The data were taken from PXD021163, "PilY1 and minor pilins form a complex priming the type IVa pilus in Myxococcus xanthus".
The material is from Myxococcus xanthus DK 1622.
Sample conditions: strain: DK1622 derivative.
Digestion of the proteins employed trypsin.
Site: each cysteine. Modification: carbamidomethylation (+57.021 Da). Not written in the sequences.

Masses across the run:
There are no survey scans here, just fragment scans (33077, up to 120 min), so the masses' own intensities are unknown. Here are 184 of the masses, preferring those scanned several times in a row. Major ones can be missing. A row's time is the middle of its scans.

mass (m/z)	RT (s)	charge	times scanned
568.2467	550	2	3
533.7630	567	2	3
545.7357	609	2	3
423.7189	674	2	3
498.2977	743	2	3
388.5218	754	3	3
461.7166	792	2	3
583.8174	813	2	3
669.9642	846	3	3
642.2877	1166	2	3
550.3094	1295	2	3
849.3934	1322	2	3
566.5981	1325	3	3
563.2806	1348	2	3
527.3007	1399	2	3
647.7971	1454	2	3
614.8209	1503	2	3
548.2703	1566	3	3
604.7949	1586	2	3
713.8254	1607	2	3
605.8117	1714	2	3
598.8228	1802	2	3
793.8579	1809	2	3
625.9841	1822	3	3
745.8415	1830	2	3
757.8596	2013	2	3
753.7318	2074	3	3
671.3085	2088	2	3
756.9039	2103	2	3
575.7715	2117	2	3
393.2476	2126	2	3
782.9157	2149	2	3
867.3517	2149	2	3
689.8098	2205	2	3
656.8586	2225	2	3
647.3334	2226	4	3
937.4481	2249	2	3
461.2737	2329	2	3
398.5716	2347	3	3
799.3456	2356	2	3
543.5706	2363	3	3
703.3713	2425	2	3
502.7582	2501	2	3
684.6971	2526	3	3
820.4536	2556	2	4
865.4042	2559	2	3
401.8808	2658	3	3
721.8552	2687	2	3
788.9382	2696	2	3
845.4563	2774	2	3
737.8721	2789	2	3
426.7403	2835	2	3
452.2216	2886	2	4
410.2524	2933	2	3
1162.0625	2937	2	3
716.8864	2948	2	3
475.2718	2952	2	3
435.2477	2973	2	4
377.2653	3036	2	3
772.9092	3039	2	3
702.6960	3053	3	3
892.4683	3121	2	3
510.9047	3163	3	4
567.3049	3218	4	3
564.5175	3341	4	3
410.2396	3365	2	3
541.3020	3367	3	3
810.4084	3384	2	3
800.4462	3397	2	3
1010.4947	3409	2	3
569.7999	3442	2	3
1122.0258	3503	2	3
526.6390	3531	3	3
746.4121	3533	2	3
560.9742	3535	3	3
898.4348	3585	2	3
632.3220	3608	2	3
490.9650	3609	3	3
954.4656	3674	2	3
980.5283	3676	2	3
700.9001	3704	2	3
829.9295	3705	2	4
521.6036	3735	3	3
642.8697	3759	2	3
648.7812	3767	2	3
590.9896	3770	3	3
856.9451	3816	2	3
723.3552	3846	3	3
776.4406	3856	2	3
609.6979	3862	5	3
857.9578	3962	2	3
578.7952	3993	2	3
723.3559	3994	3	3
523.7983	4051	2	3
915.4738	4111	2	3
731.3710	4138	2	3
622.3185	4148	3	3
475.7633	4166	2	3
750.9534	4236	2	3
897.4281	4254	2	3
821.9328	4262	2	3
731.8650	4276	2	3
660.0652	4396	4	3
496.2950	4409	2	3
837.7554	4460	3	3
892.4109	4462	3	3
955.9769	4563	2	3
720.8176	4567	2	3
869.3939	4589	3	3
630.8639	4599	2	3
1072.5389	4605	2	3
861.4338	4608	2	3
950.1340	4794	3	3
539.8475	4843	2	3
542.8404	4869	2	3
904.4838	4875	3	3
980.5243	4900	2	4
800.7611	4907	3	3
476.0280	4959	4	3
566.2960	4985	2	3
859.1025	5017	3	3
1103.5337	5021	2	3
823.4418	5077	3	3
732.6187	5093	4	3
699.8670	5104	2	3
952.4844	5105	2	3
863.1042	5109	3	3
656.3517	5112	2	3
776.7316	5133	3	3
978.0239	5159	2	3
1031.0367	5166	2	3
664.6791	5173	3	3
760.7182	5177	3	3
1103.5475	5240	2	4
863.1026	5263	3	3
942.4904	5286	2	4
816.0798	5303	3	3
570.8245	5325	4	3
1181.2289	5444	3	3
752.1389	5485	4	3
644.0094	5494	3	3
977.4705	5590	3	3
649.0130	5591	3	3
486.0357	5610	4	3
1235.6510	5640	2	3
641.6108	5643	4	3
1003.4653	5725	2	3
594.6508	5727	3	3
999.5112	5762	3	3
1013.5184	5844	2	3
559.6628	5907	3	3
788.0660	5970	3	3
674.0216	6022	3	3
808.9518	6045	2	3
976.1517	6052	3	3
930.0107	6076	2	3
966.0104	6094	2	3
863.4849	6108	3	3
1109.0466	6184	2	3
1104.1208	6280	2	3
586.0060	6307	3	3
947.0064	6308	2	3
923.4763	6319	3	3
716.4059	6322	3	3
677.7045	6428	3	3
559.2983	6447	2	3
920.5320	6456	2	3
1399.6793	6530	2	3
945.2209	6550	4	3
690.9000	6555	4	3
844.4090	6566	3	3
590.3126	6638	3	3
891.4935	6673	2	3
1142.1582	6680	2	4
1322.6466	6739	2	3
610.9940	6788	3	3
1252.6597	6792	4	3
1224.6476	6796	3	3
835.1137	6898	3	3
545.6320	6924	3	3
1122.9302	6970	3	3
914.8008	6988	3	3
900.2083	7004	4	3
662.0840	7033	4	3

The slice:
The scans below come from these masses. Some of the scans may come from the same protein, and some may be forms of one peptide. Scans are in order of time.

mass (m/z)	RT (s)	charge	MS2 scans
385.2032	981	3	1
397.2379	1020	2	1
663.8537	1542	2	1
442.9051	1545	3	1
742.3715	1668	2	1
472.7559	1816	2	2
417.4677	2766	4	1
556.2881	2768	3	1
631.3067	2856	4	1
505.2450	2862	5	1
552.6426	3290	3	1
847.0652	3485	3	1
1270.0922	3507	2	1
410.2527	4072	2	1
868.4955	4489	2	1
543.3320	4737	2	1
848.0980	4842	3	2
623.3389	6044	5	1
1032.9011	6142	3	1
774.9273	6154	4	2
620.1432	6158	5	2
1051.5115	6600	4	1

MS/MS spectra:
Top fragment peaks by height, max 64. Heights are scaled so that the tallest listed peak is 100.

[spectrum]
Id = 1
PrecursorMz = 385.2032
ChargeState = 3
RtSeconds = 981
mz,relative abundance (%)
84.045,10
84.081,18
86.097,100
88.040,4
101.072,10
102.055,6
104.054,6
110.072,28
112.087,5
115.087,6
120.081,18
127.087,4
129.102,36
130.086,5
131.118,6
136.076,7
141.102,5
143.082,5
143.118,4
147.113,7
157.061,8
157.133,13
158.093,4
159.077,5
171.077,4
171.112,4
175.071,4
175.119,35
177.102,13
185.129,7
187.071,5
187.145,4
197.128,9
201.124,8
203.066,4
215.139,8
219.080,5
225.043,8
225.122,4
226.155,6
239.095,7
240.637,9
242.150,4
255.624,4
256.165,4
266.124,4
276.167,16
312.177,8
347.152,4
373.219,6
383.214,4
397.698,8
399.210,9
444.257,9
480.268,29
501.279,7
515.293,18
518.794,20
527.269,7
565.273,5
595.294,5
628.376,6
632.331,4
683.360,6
Candidate peptides:
1. ELVEGVQSHR (confident)
Source protein: Transcription antitermination protein NusB (nusB, Q1D350)
Marked peaks: y1 175.119 | y2 312.177 | y3 399.210 | y4 527.269 | y6 683.360 | y1-NH3 158.093 | y4-NH3²⁺ 255.624 | y7-H2O²⁺ 397.698 | b2-H2O 225.122 | a1 102.055 | a2 215.139 | imm E-H2O 84.045 | imm L/I 86.097 | imm Q 101.072 | imm H 110.072 | imm R-NH3 112.087

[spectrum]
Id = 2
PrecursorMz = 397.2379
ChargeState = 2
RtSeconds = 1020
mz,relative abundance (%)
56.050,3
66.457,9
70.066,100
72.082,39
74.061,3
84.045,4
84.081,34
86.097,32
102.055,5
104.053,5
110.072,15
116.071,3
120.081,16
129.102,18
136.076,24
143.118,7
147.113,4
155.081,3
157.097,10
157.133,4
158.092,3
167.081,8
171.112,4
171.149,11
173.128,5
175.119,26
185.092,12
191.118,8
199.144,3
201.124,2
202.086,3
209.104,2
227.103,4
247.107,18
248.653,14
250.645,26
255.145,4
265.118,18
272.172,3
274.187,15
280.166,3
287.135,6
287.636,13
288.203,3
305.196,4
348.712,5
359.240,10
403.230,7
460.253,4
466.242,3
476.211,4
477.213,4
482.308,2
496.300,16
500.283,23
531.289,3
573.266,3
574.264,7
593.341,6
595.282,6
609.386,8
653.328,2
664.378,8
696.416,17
Candidate peptides:
1. PSLHALR (confident)
Source protein: N-succinylarginine dihydrolase (astB, Q1DDF6)
Marked peaks: y1 175.119 | y2 288.203 | y3 359.240 | y4 496.300 | y4²⁺ 248.653 | y5 609.386 | y5²⁺ 305.196 | y6 696.416 | y6²⁺ 348.712 | b2 185.092 | y1-NH3 158.092 | b2-H2O 167.081 | b3-H2O 280.166 | a2 157.097 | internal SL-CO 173.128 | internal SL 201.124 | internal HA 209.104 | imm P 70.066 | imm L/I 86.097 | imm H 110.072

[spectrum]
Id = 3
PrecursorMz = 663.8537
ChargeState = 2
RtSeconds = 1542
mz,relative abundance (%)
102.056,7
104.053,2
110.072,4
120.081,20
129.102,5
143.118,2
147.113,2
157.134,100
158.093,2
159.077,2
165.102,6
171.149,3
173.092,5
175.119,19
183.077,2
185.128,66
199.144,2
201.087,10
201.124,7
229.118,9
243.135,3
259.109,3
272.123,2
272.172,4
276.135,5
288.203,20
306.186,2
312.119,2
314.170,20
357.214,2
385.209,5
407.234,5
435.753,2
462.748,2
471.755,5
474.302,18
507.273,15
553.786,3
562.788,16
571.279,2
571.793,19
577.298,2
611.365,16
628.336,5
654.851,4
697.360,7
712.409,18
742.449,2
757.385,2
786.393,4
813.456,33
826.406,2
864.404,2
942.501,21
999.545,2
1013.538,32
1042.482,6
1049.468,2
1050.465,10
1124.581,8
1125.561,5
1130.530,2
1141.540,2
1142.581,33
Candidate peptides:
1. AIEAETTHSVLR (confident)
Source protein: N-succinylarginine dihydrolase (astB, Q1DDF6)
Marked peaks: y1 175.119 | y2 288.203 | y4 474.302 | y5 611.365 | y6 712.409 | y7 813.456 | y7²⁺ 407.234 | y8 942.501 | y8²⁺ 471.755 | y9 1013.538 | y9²⁺ 507.273 | y10 1142.581 | y10²⁺ 571.793 | y11²⁺ 628.336 | b2 185.128 | b3 314.170 | b4 385.209 | y1-NH3 158.093 | y8-H2O²⁺ 462.748 | y10-H2O 1124.581 | y10-NH3 1125.561 | y10-H2O²⁺ 562.788 | a2 157.134 | a4 357.214 | precursor-H2O²⁺ 654.851 | internal EA-CO 173.092 | internal EA-H2O 183.077 | internal EA 201.087 | internal IE 243.135 | imm E 102.056 | imm H 110.072

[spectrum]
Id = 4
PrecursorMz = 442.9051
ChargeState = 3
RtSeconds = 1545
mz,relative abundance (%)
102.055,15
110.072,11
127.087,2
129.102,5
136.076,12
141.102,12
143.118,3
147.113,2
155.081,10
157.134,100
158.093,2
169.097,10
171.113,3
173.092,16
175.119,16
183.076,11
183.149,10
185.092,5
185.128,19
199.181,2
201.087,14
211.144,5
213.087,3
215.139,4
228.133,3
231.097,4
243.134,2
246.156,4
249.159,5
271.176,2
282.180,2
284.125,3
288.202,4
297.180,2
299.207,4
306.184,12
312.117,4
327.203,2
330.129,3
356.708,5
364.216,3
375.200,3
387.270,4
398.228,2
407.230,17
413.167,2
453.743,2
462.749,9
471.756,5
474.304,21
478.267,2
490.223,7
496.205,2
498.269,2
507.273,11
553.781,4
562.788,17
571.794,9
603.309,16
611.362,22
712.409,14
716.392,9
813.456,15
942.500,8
The same neutral mass as scan 3, in a different charge state and at about the same time. Recurring here: that scan's y5, y6, y7, y7²⁺, y8, y8²⁺, y9²⁺ and y10²⁺.
Candidate peptides:
1. AIEAETTHSVLR (confident)
Source protein: N-succinylarginine dihydrolase (astB, Q1DDF6)
Marked peaks: y1 175.119 | y2 288.202 | y3 387.270 | y4 474.304 | y5 611.362 | y5²⁺ 306.184 | y6 712.409 | y6²⁺ 356.708 | y7 813.456 | y7²⁺ 407.230 | y8 942.500 | y8²⁺ 471.756 | y9²⁺ 507.273 | y10²⁺ 571.794 | b2 185.128 | y1-NH3 158.093 | y2-NH3 271.176 | y5-H2O²⁺ 297.180 | y7-H2O²⁺ 398.228 | y8-H2O²⁺ 462.749 | y9-H2O²⁺ 498.269 | y10-H2O²⁺ 562.788 | a2 157.134 | internal EA-CO 173.092 | internal EA-H2O 183.076 | internal EA 201.087 | internal ET-H2O 213.087 | internal IE-CO 215.139 | internal ET 231.097 | internal IE 243.134 | internal EAE-H2O 312.117 | internal EAE 330.129 | imm E 102.055 | imm H 110.072

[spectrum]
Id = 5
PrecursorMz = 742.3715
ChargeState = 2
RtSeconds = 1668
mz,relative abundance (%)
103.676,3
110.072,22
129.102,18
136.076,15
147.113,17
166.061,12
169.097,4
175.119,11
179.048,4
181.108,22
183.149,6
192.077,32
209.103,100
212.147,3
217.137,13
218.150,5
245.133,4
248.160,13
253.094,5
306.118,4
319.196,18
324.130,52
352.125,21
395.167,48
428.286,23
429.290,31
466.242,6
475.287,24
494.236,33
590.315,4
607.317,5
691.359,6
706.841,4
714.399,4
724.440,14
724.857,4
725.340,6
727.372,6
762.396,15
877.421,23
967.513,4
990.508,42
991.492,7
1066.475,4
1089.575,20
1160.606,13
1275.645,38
Candidate peptides:
1. AHDAVIDATDGVATK (confident)
Source protein: ThiFdomain/MoeZ/MoeB domain protein (MXAN_4069, Q1D526)
Marked peaks: y1 147.113 | y2 248.160 | y3 319.196 | y5 475.287 | y6 590.315 | y7 691.359 | y8 762.396 | y9 877.421 | y10 990.508 | y11 1089.575 | y12 1160.606 | y13 1275.645 | b2 209.103 | b3 324.130 | b4 395.167 | b5 494.236 | b6 607.317 | b11 1066.475 | y1-H2O 129.102 | b3-H2O 306.118 | a2 181.108 | a5 466.242 | internal HD 253.094 | imm H 110.072

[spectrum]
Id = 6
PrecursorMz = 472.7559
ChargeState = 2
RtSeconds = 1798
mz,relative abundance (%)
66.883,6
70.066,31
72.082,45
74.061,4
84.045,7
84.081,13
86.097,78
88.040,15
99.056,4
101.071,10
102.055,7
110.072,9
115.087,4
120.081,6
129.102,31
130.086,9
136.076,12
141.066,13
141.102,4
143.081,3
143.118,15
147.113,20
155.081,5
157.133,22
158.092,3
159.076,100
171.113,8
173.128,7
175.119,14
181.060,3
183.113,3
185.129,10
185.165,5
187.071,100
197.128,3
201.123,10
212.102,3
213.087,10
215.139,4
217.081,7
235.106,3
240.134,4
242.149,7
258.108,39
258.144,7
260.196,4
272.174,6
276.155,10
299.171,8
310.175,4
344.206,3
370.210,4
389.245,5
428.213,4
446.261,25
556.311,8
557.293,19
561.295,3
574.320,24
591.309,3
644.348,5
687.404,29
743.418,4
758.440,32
Candidate peptides:
1. DAALQGLEK (confident)
Source protein: N-succinylarginine dihydrolase (astB, Q1DDF6)
Marked peaks: y1 147.113 | y2 276.155 | y4 446.261 | y5 574.320 | y6 687.404 | y6²⁺ 344.206 | y7 758.440 | b2 187.071 | b3 258.108 | y1-H2O 129.102 | y1-NH3 130.086 | y2-H2O 258.144 | y5-H2O 556.311 | y5-NH3 557.293 | a1 88.040 | a2 159.076 | internal AA-CO 115.087 | internal AA 143.081 | internal GL-CO 143.118 | internal AL-CO 157.133 | internal GL 171.113 | internal AL 185.129 | internal LQ 242.149 | internal LQG 299.171 | internal ALQG 370.210 | internal QGLE 428.213 | imm E-H2O 84.045 | imm K-NH3 84.081 | imm L/I 86.097 | imm Q 101.071 | imm E 102.055

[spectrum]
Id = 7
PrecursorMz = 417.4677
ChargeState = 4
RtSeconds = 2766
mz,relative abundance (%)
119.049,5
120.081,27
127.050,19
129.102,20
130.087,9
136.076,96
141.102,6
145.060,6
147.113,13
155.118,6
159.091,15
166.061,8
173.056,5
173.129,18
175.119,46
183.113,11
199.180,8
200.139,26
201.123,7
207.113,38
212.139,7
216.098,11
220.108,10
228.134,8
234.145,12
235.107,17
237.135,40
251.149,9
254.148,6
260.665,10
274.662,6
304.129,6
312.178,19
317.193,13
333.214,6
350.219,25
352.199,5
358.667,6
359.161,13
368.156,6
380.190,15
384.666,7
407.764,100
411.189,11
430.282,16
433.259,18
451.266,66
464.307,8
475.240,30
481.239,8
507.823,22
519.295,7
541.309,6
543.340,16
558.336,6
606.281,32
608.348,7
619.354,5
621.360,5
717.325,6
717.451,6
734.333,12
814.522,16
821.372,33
Candidate peptides:
1. VHLTPANLSQMYHR (confident)
Source protein: N-succinylarginine dihydrolase (astB, Q1DDF6)
Marked peaks: y1 175.119 | y2 312.178 | y3 475.240 | y4 606.281 | y5 734.333 | y6 821.372 | y6²⁺ 411.189 | b2 237.135 | b3 350.219 | b4 451.266 | b5²⁺ 274.662 | b6 619.354 | y5-NH3²⁺ 359.161 | b4-H2O 433.259 | internal LS-CO 173.129 | internal LS-H2O 183.113 | internal NL-CO 200.139 | internal LS 201.123 | internal SQ 216.098 | internal NL 228.134 | internal HL 251.149 | internal HLT 352.199 | imm Y 136.076
Another precursor seems to contribute: TEHLPLQLAAR, 3+, precursor 416.91. Ions: y3 317.193 | b3 368.156 | b4 481.239 | y5 558.336

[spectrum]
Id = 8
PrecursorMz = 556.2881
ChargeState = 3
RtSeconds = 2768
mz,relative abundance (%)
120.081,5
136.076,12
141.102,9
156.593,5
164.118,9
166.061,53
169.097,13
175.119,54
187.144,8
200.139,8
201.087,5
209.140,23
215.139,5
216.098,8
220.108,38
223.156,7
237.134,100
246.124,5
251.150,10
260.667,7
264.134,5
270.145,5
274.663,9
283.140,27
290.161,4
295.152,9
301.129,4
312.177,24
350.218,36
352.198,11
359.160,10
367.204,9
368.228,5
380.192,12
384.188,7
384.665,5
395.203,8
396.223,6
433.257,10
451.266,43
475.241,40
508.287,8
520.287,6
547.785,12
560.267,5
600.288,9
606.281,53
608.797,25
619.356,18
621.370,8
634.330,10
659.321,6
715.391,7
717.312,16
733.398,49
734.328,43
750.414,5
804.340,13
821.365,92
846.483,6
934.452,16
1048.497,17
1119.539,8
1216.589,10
The same neutral mass as scan 7, in a different charge state and at about the same time. Recurring here: scan 7's b4, b5²⁺, b6, y1, y2, y3, y4 and y6.
Candidate peptides:
1. VHLTPANLSQMYHR (confident)
Source protein: N-succinylarginine dihydrolase (astB, Q1DDF6)
Marked peaks: y1 175.119 | y2 312.177 | y2²⁺ 156.593 | y3 475.241 | y4 606.281 | y6 821.365 | y7 934.452 | y8 1048.497 | y9 1119.539 | y9²⁺ 560.267 | y10 1216.589 | y10²⁺ 608.797 | y11²⁺ 659.321 | b2 237.134 | b3 350.218 | b4 451.266 | b5²⁺ 274.663 | b6 619.356 | b7 733.398 | b7²⁺ 367.204 | b8 846.483 | y2-NH3 295.152 | y5-NH3 717.312 | y5-NH3²⁺ 359.160 | y6-NH3 804.340 | y10-NH3²⁺ 600.288 | b4-H2O 433.257 | b7-H2O 715.391 | a2 209.140 | internal PA-CO 141.102 | internal PA 169.097 | internal LT-CO 187.144 | internal LT 215.139 | internal SQ 216.098 | internal HL-CO 223.156 | internal HL 251.150 | internal TPA 270.145 | internal PAN 283.140 | internal YH 301.129 | internal HLT 352.198 | internal TPAN 384.188 | internal PANL 396.223 | imm Y 136.076
Another precursor seems to contribute: QYAELIYGR, 2+, precursor 556.79. Ions: y3 395.203 | y4 508.287 | y5 621.370 | y6 750.414

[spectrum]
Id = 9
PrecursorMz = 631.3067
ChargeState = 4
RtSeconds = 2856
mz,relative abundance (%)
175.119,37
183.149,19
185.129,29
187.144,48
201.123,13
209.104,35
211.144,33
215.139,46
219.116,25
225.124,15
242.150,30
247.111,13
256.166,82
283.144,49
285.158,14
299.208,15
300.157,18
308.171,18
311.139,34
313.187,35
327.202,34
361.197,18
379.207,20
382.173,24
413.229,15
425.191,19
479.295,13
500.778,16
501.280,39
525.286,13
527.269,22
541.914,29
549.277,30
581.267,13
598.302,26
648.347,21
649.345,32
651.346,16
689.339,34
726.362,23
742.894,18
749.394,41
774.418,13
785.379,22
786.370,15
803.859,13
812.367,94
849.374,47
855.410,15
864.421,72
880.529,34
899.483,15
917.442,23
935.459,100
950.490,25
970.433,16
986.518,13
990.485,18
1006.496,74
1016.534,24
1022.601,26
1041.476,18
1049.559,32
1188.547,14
Candidate peptides:
1. YFAVHAPLPGSGHFADEGAANHTR (confident)
Source protein: N-succinylarginine dihydrolase (astB, Q1DDF6)
Marked peaks: y1 175.119 | y3 413.229 | y4 527.269 | y5 598.302 | y7 726.362 | y8 855.410 | y9 970.433 | y10 1041.476 | y11 1188.547 | y16²⁺ 812.367 | y16³⁺ 541.914 | y18²⁺ 917.442 | b2 311.139 | b3 382.173 | b6 689.339 | b8 899.483 | y5-NH3 581.267 | y16-NH3²⁺ 803.859 | a2 283.144 | internal AVH 308.171 | internal AVHA 379.207

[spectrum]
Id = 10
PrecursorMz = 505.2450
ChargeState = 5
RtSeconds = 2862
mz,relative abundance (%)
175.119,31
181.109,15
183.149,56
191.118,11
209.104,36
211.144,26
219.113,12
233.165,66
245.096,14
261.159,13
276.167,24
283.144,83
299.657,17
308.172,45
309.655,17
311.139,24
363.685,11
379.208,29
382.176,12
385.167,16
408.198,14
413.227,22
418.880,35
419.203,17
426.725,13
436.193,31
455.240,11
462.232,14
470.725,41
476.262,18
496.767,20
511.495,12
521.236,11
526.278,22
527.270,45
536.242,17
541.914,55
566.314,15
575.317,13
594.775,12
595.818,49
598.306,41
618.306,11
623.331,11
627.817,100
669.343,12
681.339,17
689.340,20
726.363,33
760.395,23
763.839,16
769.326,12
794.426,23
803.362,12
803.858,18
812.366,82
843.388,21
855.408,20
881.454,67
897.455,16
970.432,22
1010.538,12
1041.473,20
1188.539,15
The same neutral mass as scan 9, at another charge and at about the same time. The peaks in common include scan 9's y5, y7, y8, y9, y10, y11, y16²⁺ and y16³⁺.
Candidate peptides:
1. YFAVHAPLPGSGHFADEGAANHTR (confident)
Source protein: N-succinylarginine dihydrolase (astB, Q1DDF6)
Marked peaks: y1 175.119 | y2 276.167 | y3 413.227 | y4 527.270 | y5 598.306 | y5²⁺ 299.657 | y6 669.343 | y7 726.363 | y7²⁺ 363.685 | y8 855.408 | y9 970.432 | y10 1041.473 | y10²⁺ 521.236 | y11 1188.539 | y11²⁺ 594.775 | y15²⁺ 763.839 | y16²⁺ 812.366 | y16³⁺ 541.914 | b2 311.139 | b3 382.176 | b5 618.306 | b5²⁺ 309.655 | b6 689.340 | y8-H2O²⁺ 419.203 | y16-H2O²⁺ 803.362 | y16-NH3²⁺ 803.858 | a2 283.144 | internal HA-CO 181.109 | internal PL-CO 183.149 | internal FA-CO 191.118 | internal HA 209.104 | internal PL 211.144 | internal FA 219.113 | internal AVH 308.172 | internal AVHA 379.208 | internal PGSGH 436.193 | internal FAVH 455.240

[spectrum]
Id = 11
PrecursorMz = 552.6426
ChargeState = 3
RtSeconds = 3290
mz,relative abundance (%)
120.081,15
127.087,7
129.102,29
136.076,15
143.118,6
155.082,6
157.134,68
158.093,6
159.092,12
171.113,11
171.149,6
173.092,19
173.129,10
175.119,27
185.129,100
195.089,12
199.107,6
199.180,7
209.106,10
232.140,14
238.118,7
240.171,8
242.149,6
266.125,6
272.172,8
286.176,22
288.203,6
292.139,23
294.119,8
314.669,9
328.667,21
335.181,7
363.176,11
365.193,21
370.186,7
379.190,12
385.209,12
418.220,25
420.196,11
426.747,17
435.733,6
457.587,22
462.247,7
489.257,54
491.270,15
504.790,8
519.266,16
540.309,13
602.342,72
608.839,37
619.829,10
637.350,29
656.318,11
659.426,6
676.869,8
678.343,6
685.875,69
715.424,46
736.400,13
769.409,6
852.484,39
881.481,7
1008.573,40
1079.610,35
Candidate peptides:
1. LATPGHAGVHLLAWGR (confident)
Source protein: N-succinylarginine dihydrolase (astB, Q1DDF6)
Marked peaks: y1 175.119 | y2 232.140 | y3 418.220 | y4 489.257 | y5 602.342 | y6 715.424 | y7 852.484 | y7²⁺ 426.747 | y9 1008.573 | y9²⁺ 504.790 | y10 1079.610 | y10²⁺ 540.309 | y11²⁺ 608.839 | y12²⁺ 637.350 | y13²⁺ 685.875 | y13³⁺ 457.587 | y14²⁺ 736.400 | y14³⁺ 491.270 | b2 185.129 | b3 286.176 | y1-NH3 158.093 | b10-H2O²⁺ 462.247 | a2 157.134 | internal PG-CO 127.087 | internal PG 155.082 | internal TP-CO 171.113 | internal AT 173.092 | internal GH 195.089 | internal TP 199.107 | internal GHA 266.125 | internal PGH 292.139 | internal PGHA 363.176 | internal HAGV 365.193 | internal PGHAG 420.196 | internal PGHAGV 519.266 | imm W 159.092

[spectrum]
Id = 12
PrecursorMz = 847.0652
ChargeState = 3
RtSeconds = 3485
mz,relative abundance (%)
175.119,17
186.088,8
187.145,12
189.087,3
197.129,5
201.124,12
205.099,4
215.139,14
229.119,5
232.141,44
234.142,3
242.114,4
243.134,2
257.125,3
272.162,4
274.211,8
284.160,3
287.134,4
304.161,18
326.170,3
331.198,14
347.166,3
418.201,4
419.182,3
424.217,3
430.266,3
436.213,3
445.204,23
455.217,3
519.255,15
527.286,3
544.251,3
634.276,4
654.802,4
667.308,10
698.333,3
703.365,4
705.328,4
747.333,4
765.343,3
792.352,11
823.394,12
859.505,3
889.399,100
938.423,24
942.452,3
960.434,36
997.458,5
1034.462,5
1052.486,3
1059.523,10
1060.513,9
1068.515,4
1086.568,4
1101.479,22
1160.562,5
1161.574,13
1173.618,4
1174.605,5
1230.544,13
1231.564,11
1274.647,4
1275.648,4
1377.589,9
Candidate peptides:
1. LTSSASSMWTANAATVAPSADTADGR (confident)
Source protein: N-succinylarginine dihydrolase (astB, Q1DDF6)
Marked peaks: y1 175.119 | y2 232.141 | y3 347.166 | y4 418.201 | y5 519.255 | y6 634.276 | y7 705.328 | y8 792.352 | y9 889.399 | y9²⁺ 445.204 | y10 960.434 | y11 1059.523 | y12 1160.562 | b2 215.139 | b8 765.343 | b10 1052.486 | b2-H2O 197.129 | b3-H2O 284.160 | b8-H2O 747.333 | b10-H2O 1034.462 | a2 187.145 | internal AN 186.088 | internal TS 189.087 | internal TV 201.124 | internal ANA 257.125 | internal ATV 272.162 | internal TAN 287.134

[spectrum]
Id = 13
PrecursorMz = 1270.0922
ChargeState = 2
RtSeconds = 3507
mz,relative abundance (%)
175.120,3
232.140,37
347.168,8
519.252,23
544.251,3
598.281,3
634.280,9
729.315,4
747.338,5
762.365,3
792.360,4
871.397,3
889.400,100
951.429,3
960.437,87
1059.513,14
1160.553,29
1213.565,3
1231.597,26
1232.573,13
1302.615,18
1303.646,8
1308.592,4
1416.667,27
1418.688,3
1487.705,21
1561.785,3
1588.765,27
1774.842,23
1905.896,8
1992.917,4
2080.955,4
The same neutral mass as scan 12, in a different charge state and at about the same time. Shared peaks include that scan's y3, y5, y6, y8, y9, y10, y11 and y12.
Candidate peptides:
1. LTSSASSMWTANAATVAPSADTADGR (confident)
Source protein: N-succinylarginine dihydrolase (astB, Q1DDF6)
Marked peaks: y1 175.120 | y2 232.140 | y3 347.168 | y5 519.252 | y6 634.280 | y8 792.360 | y9 889.400 | y10 960.437 | y11 1059.513 | y12 1160.553 | y13 1231.597 | y14 1302.615 | y15 1416.667 | y16 1487.705 | y17 1588.765 | y18 1774.842 | y20 1992.917 | y25²⁺ 1213.565 | b9 951.429 | b13 1308.592 | b20 1905.896 | y9-H2O 871.397 | b8-H2O 747.338

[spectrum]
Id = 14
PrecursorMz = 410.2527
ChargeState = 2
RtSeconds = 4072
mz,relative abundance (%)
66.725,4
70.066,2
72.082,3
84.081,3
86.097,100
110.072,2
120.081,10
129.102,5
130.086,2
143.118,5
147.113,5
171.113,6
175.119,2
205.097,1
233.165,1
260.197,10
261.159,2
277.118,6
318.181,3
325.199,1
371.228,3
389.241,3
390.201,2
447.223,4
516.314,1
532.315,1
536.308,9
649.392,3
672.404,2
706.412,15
Candidate peptides:
1. LGIFELK (confident)
Source protein: Transcription antitermination protein NusB (nusB, Q1D350)
Marked peaks: y1 147.113 | y2 260.197 | y3 389.241 | y4 536.308 | y5 649.392 | y5²⁺ 325.199 | y6 706.412 | b2 171.113 | y1-H2O 129.102 | y1-NH3 130.086 | y3-H2O 371.228 | a2 143.118 | internal IF-CO 233.165 | internal IF 261.159 | internal FE 277.118 | internal GIF 318.181 | internal IFE 390.201 | internal GIFE 447.223 | imm K-NH3 84.081 | imm L/I 86.097 | imm F 120.081

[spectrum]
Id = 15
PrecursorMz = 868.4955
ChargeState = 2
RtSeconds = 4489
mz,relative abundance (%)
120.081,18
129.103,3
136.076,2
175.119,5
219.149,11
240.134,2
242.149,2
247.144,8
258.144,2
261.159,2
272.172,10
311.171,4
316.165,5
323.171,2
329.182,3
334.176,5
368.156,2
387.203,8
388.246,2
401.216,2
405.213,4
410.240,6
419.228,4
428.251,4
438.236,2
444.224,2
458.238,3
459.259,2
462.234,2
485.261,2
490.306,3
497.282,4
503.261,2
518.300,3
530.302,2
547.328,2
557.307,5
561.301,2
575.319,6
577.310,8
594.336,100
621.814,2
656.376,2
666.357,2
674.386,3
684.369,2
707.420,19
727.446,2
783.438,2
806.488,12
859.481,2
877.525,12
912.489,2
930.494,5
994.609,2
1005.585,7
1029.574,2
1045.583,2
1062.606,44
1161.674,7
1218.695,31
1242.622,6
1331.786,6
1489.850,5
Candidate peptides:
1. FVSALGVGQAVLPPQPR (confident)
Source protein: N-succinylarginine dihydrolase (astB, Q1DDF6)
Marked peaks: y1 175.119 | y2 272.172 | y4 497.282 | y5 594.336 | y6 707.420 | y7 806.488 | y8 877.525 | y9 1005.585 | y10 1062.606 | y11 1161.674 | y12 1218.695 | y13 1331.786 | y15 1489.850 | b2 247.144 | b3 334.176 | b4 405.213 | b5 518.300 | b6 575.319 | b7 674.386 | b11 1029.574 | y5-NH3 577.310 | y10-NH3 1045.583 | b3-H2O 316.165 | b4-H2O 387.203 | b6-H2O 557.307 | b7-H2O 656.376 | b10-H2O 912.489 | a2 219.149 | a5 490.306 | internal VSA-H2O 240.134 | internal ALG 242.149 | internal VSA 258.144 | internal PPQ 323.171 | internal SALG 329.182 | imm F 120.081

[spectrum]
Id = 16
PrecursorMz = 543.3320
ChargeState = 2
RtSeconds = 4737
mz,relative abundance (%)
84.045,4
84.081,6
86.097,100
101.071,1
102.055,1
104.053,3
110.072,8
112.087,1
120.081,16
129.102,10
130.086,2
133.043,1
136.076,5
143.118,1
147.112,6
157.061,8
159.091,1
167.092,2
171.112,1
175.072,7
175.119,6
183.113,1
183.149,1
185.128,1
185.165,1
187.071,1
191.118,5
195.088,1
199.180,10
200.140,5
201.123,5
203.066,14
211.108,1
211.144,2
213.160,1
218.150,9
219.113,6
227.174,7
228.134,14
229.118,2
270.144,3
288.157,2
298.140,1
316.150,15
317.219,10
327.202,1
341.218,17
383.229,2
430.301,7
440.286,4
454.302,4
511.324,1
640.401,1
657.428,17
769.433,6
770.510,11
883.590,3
Candidate peptides:
1. SDLINILVAK (confident)
Source protein: Integration host factor (BHS09_28230, A0A4Y6DMJ6)
Marked peaks: y1 147.112 | y2 218.150 | y3 317.219 | y4 430.301 | y6 657.428 | y7 770.510 | y8 883.590 | b2 203.066 | b3 316.150 | y1-H2O 129.102 | y1-NH3 130.086 | y2-H2O 200.140 | y2-NH3 201.123 | y6-NH3 640.401 | b3-H2O 298.140 | a2 175.072 | a3 288.157 | internal VA-CO 143.118 | internal VA 171.112 | internal LV-CO 185.165 | internal LI-CO 199.180 | internal LV 213.160 | internal LI 227.174 | internal IN 228.134 | internal DL 229.118 | internal LIN 341.218 | internal NILV 440.286 | internal LINI 454.302 | imm K-NH3 84.081 | imm L/I 86.097

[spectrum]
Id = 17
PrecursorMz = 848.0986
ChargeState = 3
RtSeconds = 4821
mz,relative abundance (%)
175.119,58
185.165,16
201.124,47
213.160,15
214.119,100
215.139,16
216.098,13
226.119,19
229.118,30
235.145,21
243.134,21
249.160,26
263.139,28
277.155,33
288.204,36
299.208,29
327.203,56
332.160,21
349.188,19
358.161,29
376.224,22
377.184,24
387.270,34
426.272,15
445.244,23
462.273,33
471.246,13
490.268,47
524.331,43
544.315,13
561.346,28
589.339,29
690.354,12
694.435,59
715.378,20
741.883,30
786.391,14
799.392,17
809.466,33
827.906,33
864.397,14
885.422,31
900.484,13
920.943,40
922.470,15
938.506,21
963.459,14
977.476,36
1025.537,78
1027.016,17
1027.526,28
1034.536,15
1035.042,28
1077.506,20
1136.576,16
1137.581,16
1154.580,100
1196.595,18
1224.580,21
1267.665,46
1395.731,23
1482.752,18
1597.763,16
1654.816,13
Candidate peptides:
1. GGVLYVLADGDSQIESEDGIHVIR (confident)
Source protein: Glutamine--fructose-6-phosphate aminotransferase [isomerizing] (glmS, Q1DF02)
Marked peaks: y1 175.119 | y2 288.204 | y3 387.270 | y4 524.331 | y6 694.435 | y7 809.466 | y8 938.506 | y9 1025.537 | y10 1154.580 | y11 1267.665 | y12 1395.731 | y13 1482.752 | y13²⁺ 741.883 | y14 1597.763 | y14²⁺ 799.392 | y15 1654.816 | y15²⁺ 827.906 | y16²⁺ 885.422 | y17²⁺ 920.943 | y18²⁺ 977.476 | y19²⁺ 1027.016 | b3 214.119 | b4 327.203 | b5 490.268 | b6 589.339 | y10-H2O 1136.576 | a4 299.208 | a5 462.273 | internal VL-CO 185.165 | internal VL 213.160 | internal IE-CO 215.139 | internal SQ 216.098 | internal YV-CO 235.145 | internal IE 243.134 | internal LY-CO 249.160 | internal YV 263.139 | internal LY 277.155 | internal VLY 376.224 | y19²⁺ M+1 1027.526 | y10-H2O M+1 1137.581

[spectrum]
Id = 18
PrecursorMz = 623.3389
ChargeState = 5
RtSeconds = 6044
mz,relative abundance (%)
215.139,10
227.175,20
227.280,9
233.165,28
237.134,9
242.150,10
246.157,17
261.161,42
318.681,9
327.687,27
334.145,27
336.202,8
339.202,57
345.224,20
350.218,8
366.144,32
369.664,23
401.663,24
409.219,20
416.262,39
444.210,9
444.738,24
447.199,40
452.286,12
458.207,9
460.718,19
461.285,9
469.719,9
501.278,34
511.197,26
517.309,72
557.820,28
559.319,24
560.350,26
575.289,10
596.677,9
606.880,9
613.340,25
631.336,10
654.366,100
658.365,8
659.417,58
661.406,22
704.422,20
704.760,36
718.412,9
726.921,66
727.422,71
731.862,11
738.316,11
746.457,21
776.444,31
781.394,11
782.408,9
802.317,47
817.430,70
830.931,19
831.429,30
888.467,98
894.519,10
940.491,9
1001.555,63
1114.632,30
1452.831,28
Candidate peptides:
1. M(ox)PEHYGALSPILHVVPLQLLAYHTAVAR (confident)
Source protein: Glutamine--fructose-6-phosphate aminotransferase [isomerizing] (glmS, Q1DF02)
Marked peaks: y2 246.157 | y3 345.224 | y4 416.262 | y5 517.309 | y6 654.366 | y6²⁺ 327.687 | y7 817.430 | y7²⁺ 409.219 | y8 888.467 | y8²⁺ 444.738 | y9 1001.555 | y9²⁺ 501.278 | y10 1114.632 | y10²⁺ 557.820 | y13 1452.831 | y13²⁺ 726.921 | y14²⁺ 776.444 | y16²⁺ 894.519 | y16³⁺ 596.677 | y19³⁺ 704.422 | b4 511.197 | b6²⁺ 366.144 | b7 802.317 | b7²⁺ 401.663 | b8²⁺ 458.207 | b13²⁺ 731.862 | b14²⁺ 781.394 | b15²⁺ 830.931 | y6-H2O²⁺ 318.681 | y11-NH3²⁺ 613.340 | y13-NH3²⁺ 718.412 | b4-CH4SO 447.199 | b7-CH4SO 738.316 | internal IL 227.175 | internal HV 237.134 | internal LQ 242.150 | internal HVV 336.202 | internal PLQ 339.202 | internal LHV 350.218 | internal PLQL 452.286 | internal PILH 461.285 | y19³⁺ M+1 704.760 | y13²⁺ M+1 727.422 | b15²⁺ M+1 831.429

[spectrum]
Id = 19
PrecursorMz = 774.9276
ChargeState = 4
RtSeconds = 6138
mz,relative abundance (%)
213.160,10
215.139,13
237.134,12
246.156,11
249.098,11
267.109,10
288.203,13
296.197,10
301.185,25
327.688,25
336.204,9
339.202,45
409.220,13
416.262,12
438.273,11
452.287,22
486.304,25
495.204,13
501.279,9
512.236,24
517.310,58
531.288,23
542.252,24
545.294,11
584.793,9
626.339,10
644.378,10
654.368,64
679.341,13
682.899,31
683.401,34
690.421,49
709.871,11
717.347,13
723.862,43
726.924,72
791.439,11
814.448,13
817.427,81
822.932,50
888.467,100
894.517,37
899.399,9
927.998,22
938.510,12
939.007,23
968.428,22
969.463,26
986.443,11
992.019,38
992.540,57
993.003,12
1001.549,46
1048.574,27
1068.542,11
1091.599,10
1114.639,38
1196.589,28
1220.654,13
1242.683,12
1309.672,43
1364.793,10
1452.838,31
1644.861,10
Relative to scan 18, this peptide measures about 15.98 Da lighter. Shared peaks include scan 18's y7²⁺, y8, y9, y9²⁺, y10, y13, y13²⁺ and y16²⁺. Moved by the same mass, divided by the ion's charge: scan 18's b13²⁺ to 723.862, b15²⁺ to 822.932.
Candidate peptides:
1. MPEHYGALSPILHVVPLQLLAYHTAVAR (confident)
Source protein: Glutamine--fructose-6-phosphate aminotransferase [isomerizing] (glmS, Q1DF02)
Marked peaks: y2 246.156 | y4 416.262 | y5 517.310 | y6 654.368 | y6²⁺ 327.688 | y7 817.427 | y7²⁺ 409.220 | y8 888.467 | y9 1001.549 | y9²⁺ 501.279 | y10 1114.639 | y11 1242.683 | y13 1452.838 | y13²⁺ 726.924 | y16²⁺ 894.517 | b4 495.204 | b8 899.399 | b9 986.443 | b10²⁺ 542.252 | b11 1196.589 | b12 1309.672 | b13²⁺ 723.862 | b15 1644.861 | b15²⁺ 822.932 | b17²⁺ 927.998 | b18²⁺ 992.019 | b19²⁺ 1048.574 | b9-H2O 968.428 | internal HV 237.134 | internal EH-H2O 249.098 | internal EH 267.109 | internal VVP 296.197 | internal HVV 336.204 | internal PLQ 339.202 | internal VPLQ 438.273 | internal PLQL 452.287

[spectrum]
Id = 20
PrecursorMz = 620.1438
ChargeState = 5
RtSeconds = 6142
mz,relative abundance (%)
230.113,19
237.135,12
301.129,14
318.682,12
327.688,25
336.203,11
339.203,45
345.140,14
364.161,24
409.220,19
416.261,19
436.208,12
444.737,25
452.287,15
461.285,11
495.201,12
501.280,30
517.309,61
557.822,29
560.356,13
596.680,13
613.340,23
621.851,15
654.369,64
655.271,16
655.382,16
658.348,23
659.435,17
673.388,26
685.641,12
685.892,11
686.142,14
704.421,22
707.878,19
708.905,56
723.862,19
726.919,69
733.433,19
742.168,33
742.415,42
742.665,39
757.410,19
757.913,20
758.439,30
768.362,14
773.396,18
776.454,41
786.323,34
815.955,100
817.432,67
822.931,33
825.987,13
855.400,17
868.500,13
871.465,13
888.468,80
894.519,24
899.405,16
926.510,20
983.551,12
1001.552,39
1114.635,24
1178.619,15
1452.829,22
Same neutral mass as scan 19, in a different charge state and at about the same time. Shared peaks include that scan's y7²⁺, y8, y9, y9²⁺, y10, y13, y13²⁺ and y16²⁺.
Candidate peptides:
1. MPEHYGALSPILHVVPLQLLAYHTAVAR (confident)
Source protein: Glutamine--fructose-6-phosphate aminotransferase [isomerizing] (glmS, Q1DF02)
Marked peaks: y4 416.261 | y5 517.309 | y6 654.369 | y6²⁺ 327.688 | y7 817.432 | y7²⁺ 409.220 | y8 888.468 | y8²⁺ 444.737 | y9 1001.552 | y9²⁺ 501.280 | y10 1114.635 | y10²⁺ 557.822 | y11²⁺ 621.851 | y13 1452.829 | y13²⁺ 726.919 | y14²⁺ 776.454 | y15²⁺ 825.987 | y16²⁺ 894.519 | y16³⁺ 596.680 | y19³⁺ 704.421 | y20³⁺ 733.433 | b4 495.201 | b7 786.323 | b8 899.405 | b13²⁺ 723.862 | b14²⁺ 773.396 | b15²⁺ 822.931 | b16²⁺ 871.465 | y6-H2O²⁺ 318.682 | y9-H2O 983.551 | y11-NH3²⁺ 613.340 | internal HV 237.135 | internal HY 301.129 | internal HVV 336.203 | internal PLQ 339.203 | internal PEH 364.161 | internal PLQL 452.287 | internal PILH 461.285 | internal PILHV 560.356

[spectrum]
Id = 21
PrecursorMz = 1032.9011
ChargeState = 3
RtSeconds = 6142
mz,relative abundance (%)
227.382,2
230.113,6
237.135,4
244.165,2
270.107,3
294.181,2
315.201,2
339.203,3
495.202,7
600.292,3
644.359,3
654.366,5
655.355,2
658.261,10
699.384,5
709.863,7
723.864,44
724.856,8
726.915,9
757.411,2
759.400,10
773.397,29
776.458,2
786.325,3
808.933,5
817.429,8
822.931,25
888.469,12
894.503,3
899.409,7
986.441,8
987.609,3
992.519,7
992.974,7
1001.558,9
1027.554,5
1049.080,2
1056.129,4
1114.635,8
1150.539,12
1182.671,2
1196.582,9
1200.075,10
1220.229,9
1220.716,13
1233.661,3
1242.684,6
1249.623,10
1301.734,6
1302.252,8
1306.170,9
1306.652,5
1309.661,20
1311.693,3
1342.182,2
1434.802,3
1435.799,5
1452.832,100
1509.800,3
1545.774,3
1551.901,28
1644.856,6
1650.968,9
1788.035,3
Same neutral mass as scan 19, at another charge and at about the same time. Shared peaks include scan 19's y6, y7, y8, y9, y10, y11, y13 and y13²⁺.
Candidate peptides:
1. MPEHYGALSPILHVVPLQLLAYHTAVAR (confident)
Source protein: Glutamine--fructose-6-phosphate aminotransferase [isomerizing] (glmS, Q1DF02)
Marked peaks: y6 654.366 | y7 817.429 | y8 888.469 | y9 1001.558 | y10 1114.635 | y11 1242.684 | y13 1452.832 | y13²⁺ 726.915 | y14 1551.901 | y14²⁺ 776.458 | y15 1650.968 | y16 1788.035 | y19²⁺ 1056.129 | y23²⁺ 1220.229 | y24²⁺ 1301.734 | y26²⁺ 1434.802 | b4 495.202 | b5 658.261 | b7 786.325 | b8 899.409 | b9 986.441 | b11 1196.582 | b12 1309.661 | b13²⁺ 723.864 | b14 1545.774 | b14²⁺ 773.397 | b15 1644.856 | b15²⁺ 822.931 | y13-NH3 1435.799 | internal HV 237.135 | internal PLQ 339.203

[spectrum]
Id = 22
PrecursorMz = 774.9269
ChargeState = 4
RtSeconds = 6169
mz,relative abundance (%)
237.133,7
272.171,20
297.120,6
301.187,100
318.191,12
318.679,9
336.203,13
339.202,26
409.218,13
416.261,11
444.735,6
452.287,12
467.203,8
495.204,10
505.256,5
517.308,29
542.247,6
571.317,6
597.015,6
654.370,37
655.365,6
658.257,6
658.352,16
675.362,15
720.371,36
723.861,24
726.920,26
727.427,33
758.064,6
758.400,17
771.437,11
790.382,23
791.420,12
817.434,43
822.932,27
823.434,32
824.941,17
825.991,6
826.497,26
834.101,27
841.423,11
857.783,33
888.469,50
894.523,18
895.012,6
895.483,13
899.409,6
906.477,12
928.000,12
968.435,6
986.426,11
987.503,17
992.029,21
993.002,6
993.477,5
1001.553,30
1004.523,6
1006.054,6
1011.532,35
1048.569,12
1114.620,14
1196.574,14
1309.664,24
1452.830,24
Same precursor as scan 19. Shared peaks include scan 19's y7, y7²⁺, y8, y9, y10, y13, y13²⁺ and y16²⁺.
Candidate peptides:
1. MPEHYGALSPILHVVPLQLLAYHTAVAR (confident)
Source protein: Glutamine--fructose-6-phosphate aminotransferase [isomerizing] (glmS, Q1DF02)
Marked peaks: y4 416.261 | y5 517.308 | y6 654.370 | y7 817.434 | y7²⁺ 409.218 | y8 888.469 | y8²⁺ 444.735 | y9 1001.553 | y10 1114.620 | y13 1452.830 | y13²⁺ 726.920 | y15²⁺ 825.991 | y16²⁺ 894.523 | b4 495.204 | b5 658.257 | b8 899.409 | b9 986.426 | b10²⁺ 542.247 | b11 1196.574 | b12 1309.664 | b13²⁺ 723.861 | b15²⁺ 822.932 | b17²⁺ 928.000 | b18²⁺ 992.029 | b19²⁺ 1048.569 | y6-H2O²⁺ 318.679 | b9-H2O 968.435 | a4 467.203 | internal HV 237.133 | internal HVV 336.203 | internal PLQ 339.202 | internal PLQL 452.287 | y13²⁺ M+1 727.427 | b15²⁺ M+1 823.434

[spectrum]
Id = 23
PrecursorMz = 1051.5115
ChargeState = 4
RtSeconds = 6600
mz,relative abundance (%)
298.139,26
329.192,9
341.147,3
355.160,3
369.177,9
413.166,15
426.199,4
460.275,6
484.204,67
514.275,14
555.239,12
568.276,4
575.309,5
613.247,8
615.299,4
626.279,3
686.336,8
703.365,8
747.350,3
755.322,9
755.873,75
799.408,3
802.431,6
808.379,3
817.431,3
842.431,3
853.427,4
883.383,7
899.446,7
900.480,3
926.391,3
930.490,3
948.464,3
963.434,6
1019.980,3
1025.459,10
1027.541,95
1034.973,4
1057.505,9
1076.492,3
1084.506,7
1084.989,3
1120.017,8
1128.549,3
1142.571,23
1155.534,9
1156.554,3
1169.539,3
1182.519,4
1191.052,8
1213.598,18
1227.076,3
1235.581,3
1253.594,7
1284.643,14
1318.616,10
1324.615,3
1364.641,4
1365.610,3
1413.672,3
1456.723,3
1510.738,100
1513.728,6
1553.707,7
Candidate peptides:
1. AAPDAEAEGNVDLAEELKDELEAVGGVPEAADPQVQDALEK (fairly confident)
Marked peaks: y4 460.275 | y5 575.309 | y6 703.365 | y7 802.431 | y8 930.490 | y9 1027.541 | y9²⁺ 514.275 | y10 1142.571 | y11 1213.598 | y12 1284.643 | y13 1413.672 | y14 1510.738 | y14²⁺ 755.873 | b4 355.160 | b5 426.199 | b6 555.239 | b7 626.279 | b8 755.322 | b10 926.391 | b11 1025.459 | b14 1324.615 | b22²⁺ 1155.534 | b23²⁺ 1191.052 | y6-NH3 686.336 | y17-H2O²⁺ 853.427 | internal PEA 298.139 | internal DPQ 341.147 | internal PEAA 369.177 | internal PDAE 413.166 | internal PDAEA 484.204 | internal PQVQD 568.276 | internal PDAEAE 613.247

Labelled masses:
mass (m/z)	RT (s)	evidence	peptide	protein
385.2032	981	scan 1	ELVEGVQSHR	nusB
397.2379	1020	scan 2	PSLHALR	astB
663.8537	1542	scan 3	AIEAETTHSVLR	astB
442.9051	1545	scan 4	AIEAETTHSVLR	astB
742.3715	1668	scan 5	AHDAVIDATDGVATK	ThiFdomain/MoeZ/MoeB domain protein (Q1D526)
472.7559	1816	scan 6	DAALQGLEK	astB
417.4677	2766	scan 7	VHLTPANLSQMYHR	astB
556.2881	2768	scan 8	VHLTPANLSQMYHR	astB
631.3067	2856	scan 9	YFAVHAPLPGSGHFADEGAANHTR	astB
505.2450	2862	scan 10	YFAVHAPLPGSGHFADEGAANHTR	astB
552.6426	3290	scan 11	LATPGHAGVHLLAWGR	astB
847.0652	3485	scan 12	LTSSASSMWTANAATVAPSADTADGR	astB
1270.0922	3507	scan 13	LTSSASSMWTANAATVAPSADTADGR	astB
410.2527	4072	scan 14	LGIFELK	nusB
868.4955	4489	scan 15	FVSALGVGQAVLPPQPR	astB
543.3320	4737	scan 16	SDLINILVAK	Integration host factor (A0A4Y6DMJ6)
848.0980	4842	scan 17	GGVLYVLADGDSQIESEDGIHVIR	glmS
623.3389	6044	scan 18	M(ox)PEHYGALSPILHVVPLQLLAYHTAVAR	glmS
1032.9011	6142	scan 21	MPEHYGALSPILHVVPLQLLAYHTAVAR	glmS
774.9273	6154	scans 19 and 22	MPEHYGALSPILHVVPLQLLAYHTAVAR	glmS
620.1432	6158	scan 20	MPEHYGALSPILHVVPLQLLAYHTAVAR	glmS
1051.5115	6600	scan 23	AAPDAEAEGNVDLAEELKDELEAVGGVPEAADPQVQDALEK	-

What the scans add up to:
- Scans 1 and 14: 2 peptides of Transcription antitermination protein NusB (nusB, Q1D350). These scans cover residues 52-61 and 90-96 of its 140 residues.
- Scans 2, 3, 4, 6, 7, 8, 9, 10, 11, 12, 13 and 15: 8 peptides of N-succinylarginine dihydrolase (astB, Q1DDF6). These scans cover residues 38-46, 49-72, 97-148 and 156-195 of its 440 residues.
- Scans 17, 18, 19, 20, 21 and 22: 2 peptides of Glutamine--fructose-6-phosphate aminotransferase [isomerizing] (glmS, Q1DF02). These scans cover residues 568-619 of its 636 residues.